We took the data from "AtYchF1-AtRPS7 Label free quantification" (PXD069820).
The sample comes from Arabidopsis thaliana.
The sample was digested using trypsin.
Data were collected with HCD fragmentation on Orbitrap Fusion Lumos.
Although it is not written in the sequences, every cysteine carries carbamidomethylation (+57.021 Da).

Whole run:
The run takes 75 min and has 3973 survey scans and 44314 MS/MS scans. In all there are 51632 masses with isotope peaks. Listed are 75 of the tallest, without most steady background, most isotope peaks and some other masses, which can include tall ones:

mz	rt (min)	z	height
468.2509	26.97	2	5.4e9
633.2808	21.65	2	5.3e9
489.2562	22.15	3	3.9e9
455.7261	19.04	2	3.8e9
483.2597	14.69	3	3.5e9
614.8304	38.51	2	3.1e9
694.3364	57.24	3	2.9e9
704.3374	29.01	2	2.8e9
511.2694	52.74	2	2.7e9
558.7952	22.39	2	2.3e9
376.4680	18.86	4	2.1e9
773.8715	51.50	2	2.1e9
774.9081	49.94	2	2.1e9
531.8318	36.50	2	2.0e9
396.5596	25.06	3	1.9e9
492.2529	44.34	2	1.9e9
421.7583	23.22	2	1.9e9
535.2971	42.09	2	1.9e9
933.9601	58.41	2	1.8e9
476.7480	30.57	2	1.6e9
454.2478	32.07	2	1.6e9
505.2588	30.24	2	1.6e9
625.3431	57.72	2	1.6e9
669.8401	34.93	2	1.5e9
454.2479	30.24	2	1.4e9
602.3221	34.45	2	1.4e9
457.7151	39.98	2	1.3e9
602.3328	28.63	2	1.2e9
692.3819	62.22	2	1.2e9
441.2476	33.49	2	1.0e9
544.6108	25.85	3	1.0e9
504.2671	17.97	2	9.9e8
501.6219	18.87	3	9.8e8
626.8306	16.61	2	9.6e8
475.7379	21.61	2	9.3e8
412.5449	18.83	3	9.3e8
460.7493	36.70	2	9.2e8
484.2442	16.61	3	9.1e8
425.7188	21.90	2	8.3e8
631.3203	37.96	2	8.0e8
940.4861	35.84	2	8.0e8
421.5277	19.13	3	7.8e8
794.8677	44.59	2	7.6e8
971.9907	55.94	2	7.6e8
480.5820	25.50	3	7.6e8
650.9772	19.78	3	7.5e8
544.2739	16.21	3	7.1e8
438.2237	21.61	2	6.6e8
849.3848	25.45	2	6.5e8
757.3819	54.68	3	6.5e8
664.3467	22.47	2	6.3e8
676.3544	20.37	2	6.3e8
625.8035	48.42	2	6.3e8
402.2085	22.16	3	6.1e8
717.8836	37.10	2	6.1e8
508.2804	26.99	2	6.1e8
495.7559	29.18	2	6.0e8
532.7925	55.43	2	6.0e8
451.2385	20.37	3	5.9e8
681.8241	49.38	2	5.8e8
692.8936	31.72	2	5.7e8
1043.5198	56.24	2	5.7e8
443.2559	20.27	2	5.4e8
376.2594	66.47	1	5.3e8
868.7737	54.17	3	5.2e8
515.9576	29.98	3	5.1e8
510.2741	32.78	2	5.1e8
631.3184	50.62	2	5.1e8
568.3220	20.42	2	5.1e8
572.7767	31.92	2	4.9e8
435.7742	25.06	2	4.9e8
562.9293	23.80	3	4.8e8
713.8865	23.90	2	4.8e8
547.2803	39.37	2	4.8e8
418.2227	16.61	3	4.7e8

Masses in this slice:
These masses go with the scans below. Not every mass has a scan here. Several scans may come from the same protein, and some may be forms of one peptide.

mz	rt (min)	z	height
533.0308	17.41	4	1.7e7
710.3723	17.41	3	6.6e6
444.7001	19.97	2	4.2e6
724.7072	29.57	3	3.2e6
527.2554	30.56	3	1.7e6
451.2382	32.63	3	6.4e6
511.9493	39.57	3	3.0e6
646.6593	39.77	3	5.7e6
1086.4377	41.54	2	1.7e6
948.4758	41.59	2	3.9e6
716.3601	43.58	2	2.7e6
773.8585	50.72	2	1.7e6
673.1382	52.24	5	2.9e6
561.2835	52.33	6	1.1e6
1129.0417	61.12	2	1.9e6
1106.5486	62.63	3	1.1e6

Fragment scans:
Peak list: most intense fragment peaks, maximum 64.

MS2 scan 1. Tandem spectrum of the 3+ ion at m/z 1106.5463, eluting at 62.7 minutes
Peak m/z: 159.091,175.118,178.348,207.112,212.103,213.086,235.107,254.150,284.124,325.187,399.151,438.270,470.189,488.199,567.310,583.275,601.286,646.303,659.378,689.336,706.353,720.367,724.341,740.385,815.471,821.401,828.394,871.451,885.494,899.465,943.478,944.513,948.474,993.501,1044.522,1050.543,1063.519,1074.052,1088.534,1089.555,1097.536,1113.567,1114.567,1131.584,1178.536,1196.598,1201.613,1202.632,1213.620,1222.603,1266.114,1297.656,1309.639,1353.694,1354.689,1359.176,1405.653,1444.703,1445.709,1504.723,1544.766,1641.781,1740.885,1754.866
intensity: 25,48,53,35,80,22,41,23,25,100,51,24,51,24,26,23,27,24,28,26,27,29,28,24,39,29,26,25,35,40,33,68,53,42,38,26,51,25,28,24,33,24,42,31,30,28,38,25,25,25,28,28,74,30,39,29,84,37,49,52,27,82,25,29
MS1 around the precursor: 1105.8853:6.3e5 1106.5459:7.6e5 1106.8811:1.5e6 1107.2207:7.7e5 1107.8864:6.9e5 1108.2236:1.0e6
Ions assigned: 175.118 [y1], 948.474 [y7], 1178.536 [y9], 646.303 [y10^2+], 1405.653 [y11], 1504.723 [y12], 1641.781 [y13], 821.401 [y13^2+], 1754.866 [y14], 1222.603 [y21^2+], 1266.114 [y22^2+], 1309.639 [y23^2+], 1359.176 [y24^2+], 488.199 [b5], 601.286 [b6], 1044.522 [b11], 213.086 [b2-H2O], 284.124 [b3-H2O], 399.151 [b4-H2O], 470.189 [b5-H2O], 583.275 [b6-H2O], 1097.536 [b12-H2O], 159.091 [immonium W]
Possible peptides:
- ETADALVSSGLADLGYIHVNIDDCWSNLLR | 99%

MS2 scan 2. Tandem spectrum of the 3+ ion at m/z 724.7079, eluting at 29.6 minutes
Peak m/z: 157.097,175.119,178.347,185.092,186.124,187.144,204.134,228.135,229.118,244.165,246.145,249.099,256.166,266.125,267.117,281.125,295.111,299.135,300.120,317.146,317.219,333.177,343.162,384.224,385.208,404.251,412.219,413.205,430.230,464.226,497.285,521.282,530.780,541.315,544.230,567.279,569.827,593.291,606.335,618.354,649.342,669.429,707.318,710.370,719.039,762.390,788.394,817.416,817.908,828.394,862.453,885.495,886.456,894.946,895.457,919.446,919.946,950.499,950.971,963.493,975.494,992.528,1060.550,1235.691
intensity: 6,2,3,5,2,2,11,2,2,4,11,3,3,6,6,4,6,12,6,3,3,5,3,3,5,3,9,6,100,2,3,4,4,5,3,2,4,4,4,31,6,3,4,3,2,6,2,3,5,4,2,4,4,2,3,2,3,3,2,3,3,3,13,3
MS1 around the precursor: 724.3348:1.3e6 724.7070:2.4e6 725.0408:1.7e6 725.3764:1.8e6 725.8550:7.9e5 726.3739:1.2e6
Ions assigned: 204.134 [y2], 317.219 [y3], 404.251 [y4], 862.453 [y8], 963.493 [y9], 1060.550 [y10], 530.780 [y10^2+], 762.390 [y14^2+], 894.946 [y16^2+], 157.097 [b1], 256.166 [b2], 384.224 [b3], 521.282 [b4], 649.342 [b5], 975.494 [b8], 828.394 [b14^2+], 186.124 [y2-H2O], 817.416 [y15-H2O^2+], 817.908 [y15-NH3^2+], 919.446 [b16-H2O^2+], 464.226 [int HQPT], 919.946 [b16-H2O^2+ isotope]
Possible peptides:
- (carb)-LVQHQPTQHPTSEELSIGK | 85%
- something unlisted | 15%

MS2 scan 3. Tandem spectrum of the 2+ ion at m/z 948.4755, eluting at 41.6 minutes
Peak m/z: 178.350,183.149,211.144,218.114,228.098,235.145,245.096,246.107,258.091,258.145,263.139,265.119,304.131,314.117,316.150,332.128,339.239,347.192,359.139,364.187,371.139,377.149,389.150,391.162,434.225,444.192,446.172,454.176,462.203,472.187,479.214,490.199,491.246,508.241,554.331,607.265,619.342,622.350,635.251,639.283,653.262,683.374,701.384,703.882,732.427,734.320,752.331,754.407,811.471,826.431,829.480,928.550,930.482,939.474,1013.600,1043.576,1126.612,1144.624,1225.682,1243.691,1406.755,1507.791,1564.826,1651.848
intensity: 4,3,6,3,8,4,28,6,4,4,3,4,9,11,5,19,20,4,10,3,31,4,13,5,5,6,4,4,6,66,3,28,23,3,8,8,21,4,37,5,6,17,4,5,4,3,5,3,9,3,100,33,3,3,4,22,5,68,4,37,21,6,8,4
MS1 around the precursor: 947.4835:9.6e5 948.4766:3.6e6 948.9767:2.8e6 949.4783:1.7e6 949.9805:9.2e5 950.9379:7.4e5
Ions assigned: 347.192 [y3], 434.225 [y4], 491.246 [y5], 619.342 [y6], 732.427 [y7], 829.480 [y8], 928.550 [y9], 1043.576 [y10], 1144.624 [y11], 1243.691 [y12], 622.350 [y12^2+], 1406.755 [y13], 703.882 [y13^2+], 1507.791 [y14], 754.407 [y14^2+], 1564.826 [y15], 1651.848 [y16], 826.431 [y16^2+], 245.096 [b2], 332.128 [b3], 389.150 [b4], 490.199 [b5], 653.262 [b6], 752.331 [b7], 258.145 [y2-H2O], 811.471 [y8-H2O], 1126.612 [y11-H2O], 1225.682 [y12-H2O], 314.117 [b3-H2O], 371.139 [b4-H2O], 472.187 [b5-H2O], 635.251 [b6-H2O], 734.320 [b7-H2O], 304.131 [a3], 462.203 [a5], 939.474 [precursor-H2O^2+], 183.149 [int PL-CO], 211.144 [int PL], 228.098 [int SGT-H2O], 235.145 [int YV-CO], 246.107 [int SGT], 263.139 [int YV], 265.119 [int TY], 316.150 [int VTD], 339.239 [int PLK], 364.187 [int TYV], 377.149 [int MSGT], 479.214 [int YVTD], 554.331 [int PLKGSA]
Possible peptides:
- (ac)-AMSGTYVTDVPLKGSAEK | 99%

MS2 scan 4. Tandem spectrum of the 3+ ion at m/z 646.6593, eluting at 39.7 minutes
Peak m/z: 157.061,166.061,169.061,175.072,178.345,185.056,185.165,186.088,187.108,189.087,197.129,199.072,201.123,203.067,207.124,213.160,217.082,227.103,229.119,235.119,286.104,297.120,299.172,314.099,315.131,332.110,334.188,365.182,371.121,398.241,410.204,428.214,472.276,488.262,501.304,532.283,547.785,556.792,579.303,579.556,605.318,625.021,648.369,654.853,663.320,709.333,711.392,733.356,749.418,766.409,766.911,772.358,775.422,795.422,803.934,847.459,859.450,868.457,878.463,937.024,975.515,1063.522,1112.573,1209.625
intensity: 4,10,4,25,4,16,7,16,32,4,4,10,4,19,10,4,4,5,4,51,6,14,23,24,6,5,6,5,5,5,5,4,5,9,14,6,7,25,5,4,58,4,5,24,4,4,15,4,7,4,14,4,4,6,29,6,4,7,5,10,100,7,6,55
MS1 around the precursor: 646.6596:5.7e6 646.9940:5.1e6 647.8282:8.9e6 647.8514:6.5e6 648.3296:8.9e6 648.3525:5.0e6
Ions assigned: 501.304 [y5], 648.369 [y6], 749.418 [y7], 878.463 [y8], 975.515 [y9], 488.262 [y9^2+], 1112.573 [y10], 556.792 [y10^2+], 1209.625 [y11], 605.318 [y11^2+], 654.853 [y12^2+], 711.392 [y13^2+], 775.422 [y14^2+], 803.934 [y15^2+], 868.457 [y16^2+], 579.303 [y16^3+], 203.067 [b2], 332.110 [b3], 547.785 [y10-H2O^2+], 766.409 [y14-H2O^2+], 766.911 [y14-NH3^2+], 795.422 [y15-NH3^2+], 859.450 [y16-H2O^2+], 185.056 [b2-H2O], 314.099 [b3-H2O], 371.121 [b4-H2O], 175.072 [a2], 185.165 [int LV-CO], 186.088 [int GQ], 189.087 [int SE-CO], 197.129 [int VP], 199.072 [int SE-H2O], 207.124 [int PH-CO], 213.160 [int LV], 217.082 [int SE], 227.103 [int PE], 235.119 [int PH], 297.120 [int EGQ-H2O], 299.172 [int GQL], 315.131 [int EGQ], 334.188 [int VPH], 398.241 [int GQLV], 428.214 [int EGQL], 709.333 [int PHPETF]
Possible peptides:
- DSEGQLVPHPETFPSGIK | 99%

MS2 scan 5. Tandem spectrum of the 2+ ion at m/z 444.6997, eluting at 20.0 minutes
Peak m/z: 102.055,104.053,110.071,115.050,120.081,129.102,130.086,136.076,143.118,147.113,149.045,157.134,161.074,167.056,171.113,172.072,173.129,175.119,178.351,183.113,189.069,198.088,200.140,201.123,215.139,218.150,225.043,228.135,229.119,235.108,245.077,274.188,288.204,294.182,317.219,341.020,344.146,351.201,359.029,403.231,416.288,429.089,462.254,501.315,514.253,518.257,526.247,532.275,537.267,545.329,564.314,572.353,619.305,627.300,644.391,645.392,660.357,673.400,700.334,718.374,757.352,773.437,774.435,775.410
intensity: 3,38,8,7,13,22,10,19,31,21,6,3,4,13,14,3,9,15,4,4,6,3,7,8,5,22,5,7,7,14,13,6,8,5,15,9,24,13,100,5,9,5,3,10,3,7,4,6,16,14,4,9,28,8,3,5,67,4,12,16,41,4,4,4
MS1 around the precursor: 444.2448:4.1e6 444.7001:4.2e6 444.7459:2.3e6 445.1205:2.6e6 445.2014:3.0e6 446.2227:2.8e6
Ions assigned: 147.113 [y1], 294.182 [y2], 351.201 [y3], 537.267 [y5], 700.334 [y6], 757.352 [y7], 189.069 [b2], 129.102 [y1-H2O], 130.086 [y1-NH3], 161.074 [a2], 102.055 [immonium E], 104.053 [immonium M], 120.081 [immonium F], 136.076 [immonium Y]
Possible peptides:
- MGYGEGFK | 99%
Probably co-isolated: GLVTDEVR [z=2] - 171.113 [b2], 175.119 [y1], 274.188 [y2], 403.231 [y3], 518.257 [y4], 619.305 [y5], 718.374 [y6]

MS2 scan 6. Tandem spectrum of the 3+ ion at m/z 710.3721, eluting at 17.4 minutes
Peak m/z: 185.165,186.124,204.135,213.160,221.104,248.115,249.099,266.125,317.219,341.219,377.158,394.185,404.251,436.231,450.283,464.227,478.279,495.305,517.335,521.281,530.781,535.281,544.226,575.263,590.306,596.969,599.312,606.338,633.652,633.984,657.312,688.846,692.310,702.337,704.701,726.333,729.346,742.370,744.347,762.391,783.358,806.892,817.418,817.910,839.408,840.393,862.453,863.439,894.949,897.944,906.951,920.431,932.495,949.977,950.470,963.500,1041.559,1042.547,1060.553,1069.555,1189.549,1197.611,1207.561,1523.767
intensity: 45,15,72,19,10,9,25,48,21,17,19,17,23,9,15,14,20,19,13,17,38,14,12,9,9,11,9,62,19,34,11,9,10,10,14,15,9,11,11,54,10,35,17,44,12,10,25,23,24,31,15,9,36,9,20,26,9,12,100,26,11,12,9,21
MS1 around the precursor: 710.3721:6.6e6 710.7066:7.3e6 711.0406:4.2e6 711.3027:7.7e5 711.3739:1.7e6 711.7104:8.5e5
Compared with scan 2, this peptide measures about 43.01 Da lighter. Shared peaks include scan 2's y3, y4, y8, y9, y10, y10^2+, y14^2+ and y16^2+. Moved by the same mass: scan 2's b2 to 213.160, b3 to 341.219, b4 to 478.279, b5 to 606.338, b8 to 932.495.
Ions assigned: 204.135 [y2], 317.219 [y3], 404.251 [y4], 517.335 [y5], 862.453 [y8], 963.500 [y9], 1060.553 [y10], 530.781 [y10^2+], 1197.611 [y11], 599.312 [y11^2+], 1523.767 [y14], 762.391 [y14^2+], 894.949 [y16^2+], 596.969 [y16^3+], 213.160 [b2], 341.219 [b3], 478.279 [b4], 606.338 [b5], 932.495 [b8], 1069.555 [b9], 535.281 [b9^2+], 742.370 [b13^2+], 806.892 [b14^2+], 863.439 [b15^2+], 906.951 [b16^2+], 186.124 [y2-H2O], 1042.547 [y10-H2O], 590.306 [y11-H2O^2+], 817.418 [y15-H2O^2+], 817.910 [y15-NH3^2+], 949.977 [y17-H2O^2+], 950.470 [y17-NH3^2+], 897.944 [b16-H2O^2+], 185.165 [a2], 450.283 [a4], 1041.559 [a9], 704.701 [precursor-NH3^3+], 266.125 [int QH], 394.185 [int QHQ], 464.227 [int HQPT], 544.226 [int PTSEE], 657.312 [int PTSEEL]
Possible peptides:
- LVQHQPTQHPTSEELSIGK | 99%

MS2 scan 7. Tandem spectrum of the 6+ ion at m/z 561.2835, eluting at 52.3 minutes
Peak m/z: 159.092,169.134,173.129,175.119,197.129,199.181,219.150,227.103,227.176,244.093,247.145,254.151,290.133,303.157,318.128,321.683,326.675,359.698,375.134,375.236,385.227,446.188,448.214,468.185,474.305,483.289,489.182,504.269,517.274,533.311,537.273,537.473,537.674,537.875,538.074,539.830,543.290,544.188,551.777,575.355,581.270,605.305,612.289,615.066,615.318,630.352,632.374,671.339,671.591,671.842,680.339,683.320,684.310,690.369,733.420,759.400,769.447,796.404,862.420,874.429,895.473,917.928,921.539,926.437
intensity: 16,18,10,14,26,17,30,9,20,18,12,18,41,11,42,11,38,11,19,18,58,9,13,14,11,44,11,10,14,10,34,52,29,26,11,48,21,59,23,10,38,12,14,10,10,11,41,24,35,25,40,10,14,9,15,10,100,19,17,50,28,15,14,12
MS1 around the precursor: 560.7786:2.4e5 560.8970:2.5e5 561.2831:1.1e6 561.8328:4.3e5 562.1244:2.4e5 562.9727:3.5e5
Ions assigned: 321.683 [y6^2+], 684.310 [y12^2+], 926.437 [y17^2+], 468.185 [b4], 581.270 [b5], 680.339 [b6], 504.269 [b14^3+], 917.928 [y17-NH3^2+], 537.273 [b10-NH3^2+], 159.092 [immonium W]
Possible peptides:
- SENHLVPEAIGHLIQGVTVHDGDWDSHGTIK at M+1 | 60%
- something unlisted | 40%

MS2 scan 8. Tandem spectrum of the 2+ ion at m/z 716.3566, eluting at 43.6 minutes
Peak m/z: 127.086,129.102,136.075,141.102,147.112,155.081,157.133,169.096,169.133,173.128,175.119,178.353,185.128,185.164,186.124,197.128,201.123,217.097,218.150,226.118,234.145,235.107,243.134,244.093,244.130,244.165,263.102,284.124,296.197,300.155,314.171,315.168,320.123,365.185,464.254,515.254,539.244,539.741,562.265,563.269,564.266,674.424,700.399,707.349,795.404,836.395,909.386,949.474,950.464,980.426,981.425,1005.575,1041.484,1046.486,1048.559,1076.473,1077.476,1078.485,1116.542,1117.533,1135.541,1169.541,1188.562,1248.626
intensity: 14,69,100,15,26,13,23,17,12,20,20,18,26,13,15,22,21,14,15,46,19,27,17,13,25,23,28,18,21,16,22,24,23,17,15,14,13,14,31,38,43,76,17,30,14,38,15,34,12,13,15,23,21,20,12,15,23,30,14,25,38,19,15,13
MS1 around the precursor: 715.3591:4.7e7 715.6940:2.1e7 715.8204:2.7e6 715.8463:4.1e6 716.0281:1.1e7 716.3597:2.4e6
Ions assigned: no assignments
Possible peptides: no confident match
A peptide near this m/z would explain some peaks: ALLGEIEGTCITR [z=2] - 175.119 [y1], 185.128 [b2], 707.349 [y6], 836.395 [y7], 949.474 [y8], 1135.541 [y10], 1248.626 [y11]

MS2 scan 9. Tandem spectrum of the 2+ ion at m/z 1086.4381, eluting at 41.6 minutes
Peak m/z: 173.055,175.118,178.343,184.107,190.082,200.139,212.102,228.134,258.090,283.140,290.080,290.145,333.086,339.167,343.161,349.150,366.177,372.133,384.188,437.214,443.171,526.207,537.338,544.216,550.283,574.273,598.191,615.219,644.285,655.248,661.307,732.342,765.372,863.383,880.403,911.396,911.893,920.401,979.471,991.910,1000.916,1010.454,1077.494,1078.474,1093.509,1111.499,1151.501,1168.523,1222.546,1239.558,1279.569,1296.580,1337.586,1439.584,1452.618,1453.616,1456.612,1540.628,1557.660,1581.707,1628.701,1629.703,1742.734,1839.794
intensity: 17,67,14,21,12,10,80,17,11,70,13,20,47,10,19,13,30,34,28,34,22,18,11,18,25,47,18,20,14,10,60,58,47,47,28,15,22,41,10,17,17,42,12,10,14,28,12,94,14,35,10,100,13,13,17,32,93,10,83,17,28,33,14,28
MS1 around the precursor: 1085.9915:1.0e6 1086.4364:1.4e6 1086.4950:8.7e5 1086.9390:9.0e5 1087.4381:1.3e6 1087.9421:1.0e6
Ions assigned: no assignments
Possible peptides: unknown

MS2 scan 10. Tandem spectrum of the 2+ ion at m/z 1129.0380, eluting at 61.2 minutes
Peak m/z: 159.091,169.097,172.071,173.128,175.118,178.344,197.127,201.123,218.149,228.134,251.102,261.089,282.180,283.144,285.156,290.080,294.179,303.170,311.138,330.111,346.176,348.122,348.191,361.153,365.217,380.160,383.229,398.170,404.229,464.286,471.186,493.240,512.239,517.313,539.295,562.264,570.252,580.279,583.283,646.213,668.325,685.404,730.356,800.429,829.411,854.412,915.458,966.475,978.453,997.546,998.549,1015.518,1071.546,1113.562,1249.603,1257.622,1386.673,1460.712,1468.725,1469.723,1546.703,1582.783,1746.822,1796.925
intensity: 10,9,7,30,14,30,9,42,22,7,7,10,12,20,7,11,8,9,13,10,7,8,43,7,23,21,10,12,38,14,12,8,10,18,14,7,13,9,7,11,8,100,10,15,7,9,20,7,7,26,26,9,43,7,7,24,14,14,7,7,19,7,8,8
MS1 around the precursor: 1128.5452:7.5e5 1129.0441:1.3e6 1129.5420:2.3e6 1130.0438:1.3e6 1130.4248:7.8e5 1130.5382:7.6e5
Ions assigned: 218.149 [y2], 404.229 [y3], 517.313 [y4], 685.404 [y6], 800.429 [y7], 915.458 [y8], 1071.546 [y10], 1257.622 [y11], 1386.673 [y12], 1546.703 [y13], 1746.822 [y15], 201.123 [b2], 348.191 [b3], 493.240 [b4-H2O], 580.279 [b5-H2O], 173.128 [a2], 169.097 [int PA], 251.102 [int YS], 282.180 [int PAL], 283.144 [int FY-CO], 290.080 [int CE], 311.138 [int FY], 361.153 [int SLC], 380.160 [int FYS-H2O], 398.170 [int FYS], 539.295 [int PALWA], 159.091 [immonium W]
Possible peptides:
- SIFYSLCEWGVDDPALWAK | 99%

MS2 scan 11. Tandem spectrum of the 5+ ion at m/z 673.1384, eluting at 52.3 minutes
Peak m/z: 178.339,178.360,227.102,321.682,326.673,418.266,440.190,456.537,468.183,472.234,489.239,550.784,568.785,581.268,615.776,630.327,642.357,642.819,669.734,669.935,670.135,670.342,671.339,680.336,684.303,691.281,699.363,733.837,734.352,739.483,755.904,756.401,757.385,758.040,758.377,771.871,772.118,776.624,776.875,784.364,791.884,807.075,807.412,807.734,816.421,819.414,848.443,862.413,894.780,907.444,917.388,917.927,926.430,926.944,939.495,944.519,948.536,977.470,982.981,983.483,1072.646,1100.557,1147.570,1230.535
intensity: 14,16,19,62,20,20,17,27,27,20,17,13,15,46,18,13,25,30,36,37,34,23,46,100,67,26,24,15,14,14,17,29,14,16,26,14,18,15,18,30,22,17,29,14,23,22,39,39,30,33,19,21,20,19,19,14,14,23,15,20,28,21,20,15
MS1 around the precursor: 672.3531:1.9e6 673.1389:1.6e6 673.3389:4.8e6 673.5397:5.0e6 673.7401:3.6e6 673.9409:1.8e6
Ions assigned: 418.266 [y4], 642.357 [y6], 321.682 [y6^2+], 757.385 [y7], 472.234 [y8^2+], 1230.535 [y11], 615.776 [y11^2+], 684.303 [y12^2+], 456.537 [y12^3+], 733.837 [y13^2+], 784.364 [y14^2+], 862.413 [y16^2+], 926.430 [y17^2+], 982.981 [y18^2+], 758.040 [y21^3+], 819.414 [y23^3+], 894.780 [y25^3+], 468.183 [b4], 581.268 [b5], 680.336 [b6], 977.470 [b9], 489.239 [b9^2+], 1147.570 [b11], 642.819 [b12^2+], 699.363 [b13^2+], 755.904 [b14^2+], 848.443 [b16^2+], 807.075 [b23^3+], 907.444 [b25^3+], 917.927 [y17-NH3^2+], 939.495 [b18-H2O^2+], 440.190 [a4], 669.734 [precursor-NH3^5+], 227.102 [int PE], 669.935 [precursor-NH3^5+ isotope], 670.135 [precursor-NH3^5+ 2nd isotope], 756.401 [b14^2+ isotope], 758.377 [y21^3+ isotope], 807.412 [b23^3+ isotope], 983.483 [y18^2+ isotope]
Possible peptides:
- SENHLVPEAIGHLIQGVTVHDGDWDSHGTIK | 99%

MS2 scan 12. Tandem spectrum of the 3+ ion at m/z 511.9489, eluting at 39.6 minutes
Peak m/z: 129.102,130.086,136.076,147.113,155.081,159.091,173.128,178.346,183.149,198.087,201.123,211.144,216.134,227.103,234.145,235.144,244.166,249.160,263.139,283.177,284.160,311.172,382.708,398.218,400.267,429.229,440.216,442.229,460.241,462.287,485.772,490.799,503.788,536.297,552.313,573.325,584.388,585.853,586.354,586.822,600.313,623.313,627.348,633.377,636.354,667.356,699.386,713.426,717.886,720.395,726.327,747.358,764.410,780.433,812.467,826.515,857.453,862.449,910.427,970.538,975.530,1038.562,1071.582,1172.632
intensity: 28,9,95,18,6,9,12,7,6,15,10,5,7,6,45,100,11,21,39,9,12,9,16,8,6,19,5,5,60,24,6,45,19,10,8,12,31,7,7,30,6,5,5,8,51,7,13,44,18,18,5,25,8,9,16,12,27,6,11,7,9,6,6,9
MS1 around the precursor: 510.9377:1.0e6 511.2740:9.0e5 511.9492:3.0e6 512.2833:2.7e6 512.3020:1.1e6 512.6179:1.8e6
Ions assigned: 147.113 [y1], 234.145 [y2], 460.241 [y4], 573.325 [y5], 720.395 [y6], 857.453 [y7], 429.229 [y7^2+], 970.538 [y8], 485.772 [y8^2+], 1071.582 [y9], 536.297 [y9^2+], 1172.632 [y10], 586.822 [y10^2+], 636.354 [y11^2+], 717.886 [y12^2+], 263.139 [b2], 129.102 [y1-H2O], 130.086 [y1-NH3], 216.134 [y2-H2O], 442.229 [y4-H2O], 627.348 [y11-H2O^2+], 235.144 [a2], 173.128 [int VT-CO], 183.149 [int IP-CO], 201.123 [int VT], 211.144 [int IP], 227.103 [int PE], 398.218 [int LHF], 136.076 [immonium Y]
Possible peptides:
- VYVTTLHFIPESK | 99%

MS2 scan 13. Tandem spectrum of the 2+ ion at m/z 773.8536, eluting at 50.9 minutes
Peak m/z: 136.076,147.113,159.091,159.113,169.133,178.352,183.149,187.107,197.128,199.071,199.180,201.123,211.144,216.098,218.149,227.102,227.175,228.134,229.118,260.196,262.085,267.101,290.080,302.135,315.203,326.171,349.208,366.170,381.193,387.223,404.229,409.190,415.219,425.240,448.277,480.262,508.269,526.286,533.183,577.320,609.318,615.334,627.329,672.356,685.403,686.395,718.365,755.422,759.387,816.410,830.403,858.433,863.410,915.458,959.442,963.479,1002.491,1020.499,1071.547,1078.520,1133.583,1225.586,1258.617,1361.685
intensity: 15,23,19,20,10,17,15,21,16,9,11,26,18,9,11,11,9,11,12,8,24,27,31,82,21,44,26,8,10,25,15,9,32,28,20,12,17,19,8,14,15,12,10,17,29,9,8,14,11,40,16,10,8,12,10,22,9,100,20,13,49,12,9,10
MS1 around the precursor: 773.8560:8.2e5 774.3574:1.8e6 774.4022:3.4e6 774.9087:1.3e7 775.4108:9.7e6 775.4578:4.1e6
Compared with scan 10, the neutral mass is about 710.37 Da lighter. Shared peaks include that scan's y2, y3, y6, y8 and y10.
Ions assigned: 147.113 [y1], 218.149 [y2], 404.229 [y3], 685.403 [y6], 915.458 [y8], 1071.547 [y10], 290.080 [b2], 533.183 [b4], 201.123 [y2-NH3], 262.085 [a2], 159.091 [immonium W]
Possible peptides:
- CEWGVDDPALWAK | 99%

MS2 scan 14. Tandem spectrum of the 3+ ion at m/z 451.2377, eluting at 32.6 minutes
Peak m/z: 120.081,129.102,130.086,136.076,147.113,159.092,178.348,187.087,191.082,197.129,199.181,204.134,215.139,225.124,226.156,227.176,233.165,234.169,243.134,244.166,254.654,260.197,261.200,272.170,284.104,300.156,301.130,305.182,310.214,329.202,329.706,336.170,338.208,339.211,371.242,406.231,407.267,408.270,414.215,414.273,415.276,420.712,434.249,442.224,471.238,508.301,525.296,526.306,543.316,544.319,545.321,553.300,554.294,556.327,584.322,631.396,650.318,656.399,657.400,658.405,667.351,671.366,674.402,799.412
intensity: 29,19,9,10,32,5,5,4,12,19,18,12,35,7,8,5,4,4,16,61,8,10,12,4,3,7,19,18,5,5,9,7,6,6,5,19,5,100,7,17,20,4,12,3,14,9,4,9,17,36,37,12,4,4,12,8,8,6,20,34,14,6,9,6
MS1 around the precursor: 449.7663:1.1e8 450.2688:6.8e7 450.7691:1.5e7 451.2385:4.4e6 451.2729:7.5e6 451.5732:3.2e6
Ions assigned: 147.113 [y1], 204.134 [y2], 305.182 [y3], 406.231 [y4], 553.300 [y5], 301.130 [b2], 414.215 [b3], 471.238 [b4], 584.322 [b5], 799.412 [b7], 129.102 [y1-H2O], 130.086 [y1-NH3], 650.318 [y6-NH3], 556.327 [a5], 120.081 [immonium F], 136.076 [immonium Y]
Possible peptides:
- YHLGLTNFTTGK | 99%

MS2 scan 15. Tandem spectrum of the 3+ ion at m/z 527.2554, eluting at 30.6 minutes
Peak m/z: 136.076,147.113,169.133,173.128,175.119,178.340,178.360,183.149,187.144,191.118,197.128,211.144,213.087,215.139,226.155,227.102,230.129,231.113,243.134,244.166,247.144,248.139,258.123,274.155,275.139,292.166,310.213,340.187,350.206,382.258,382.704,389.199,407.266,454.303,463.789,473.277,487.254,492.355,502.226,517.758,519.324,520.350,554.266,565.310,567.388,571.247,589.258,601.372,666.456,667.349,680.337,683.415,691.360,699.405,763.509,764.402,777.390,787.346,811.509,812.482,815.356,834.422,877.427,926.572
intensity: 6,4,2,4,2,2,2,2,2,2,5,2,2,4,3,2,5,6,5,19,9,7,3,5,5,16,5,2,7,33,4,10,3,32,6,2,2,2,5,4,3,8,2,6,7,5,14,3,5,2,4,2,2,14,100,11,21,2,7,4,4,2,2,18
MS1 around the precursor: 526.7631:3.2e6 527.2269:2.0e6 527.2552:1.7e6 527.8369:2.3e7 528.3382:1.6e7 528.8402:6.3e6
Ions assigned: 147.113 [y1], 554.266 [y4], 667.349 [y5], 764.402 [y6], 382.704 [y6^2+], 502.226 [b4], 589.258 [b5], 815.356 [b7], 571.247 [b5-H2O]
Possible peptides:
- RTEDSPEPIEFMK at M+1 | 90%

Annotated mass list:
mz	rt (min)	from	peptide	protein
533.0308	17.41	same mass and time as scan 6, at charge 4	LVQHQPTQHPTSEELSIGK	SAR1B (or a close relative)
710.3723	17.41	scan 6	LVQHQPTQHPTSEELSIGK	SAR1B (or a close relative)
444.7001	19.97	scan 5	MGYGEGFK	SAR1B (or a close relative)
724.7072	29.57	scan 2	(carb)-LVQHQPTQHPTSEELSIGK	SAR1B (or a close relative)
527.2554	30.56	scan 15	RTEDSPEPIEFMK at M+1	F10B6.35 (Q9LQT7)
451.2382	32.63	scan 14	YHLGLTNFTTGK	SAR1B
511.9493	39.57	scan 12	VYVTTLHFIPESK	F10B6.35 (Q9LQT7)
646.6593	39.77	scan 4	DSEGQLVPHPETFPSGIK	AGAL3
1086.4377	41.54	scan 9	unknown	-
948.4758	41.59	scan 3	(ac)-AMSGTYVTDVPLKGSAEK	a variant or close relative of F10B6.35 (Q9LQT7)
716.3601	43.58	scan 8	unknown	-
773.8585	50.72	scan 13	CEWGVDDPALWAK	AGAL3
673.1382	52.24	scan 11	SENHLVPEAIGHLIQGVTVHDGDWDSHGTIK	F10B6.35 (Q9LQT7)
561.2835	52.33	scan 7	SENHLVPEAIGHLIQGVTVHDGDWDSHGTIK at M+1 (uncertain)	F10B6.35 (Q9LQT7), if the peptide is right
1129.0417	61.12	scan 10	SIFYSLCEWGVDDPALWAK	AGAL3
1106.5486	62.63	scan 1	ETADALVSSGLADLGYIHVNIDDCWSNLLR	AGAL3

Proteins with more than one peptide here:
- Scans 1, 4, 10 and 13: 4 peptides of Alpha-galactosidase 3 (AGAL3, Q8VXZ7). These scans cover residues 94-141 and 219-237 of its 437 residues.
- Scans 2, 5, 6 and 14: 3 peptides of Small COPII coat GTPase SAR1B (SAR1B, Q01474). These scans cover residues 45-63, 144-155 and 179-186 of its 193 residues. 2 of the peptides could also come from a close relative.
- Scans 3, 11, 12 and 15: 4 peptides of F10B6.35 (Q9LQT7) or of its close relatives. Scan 7 may belong here too.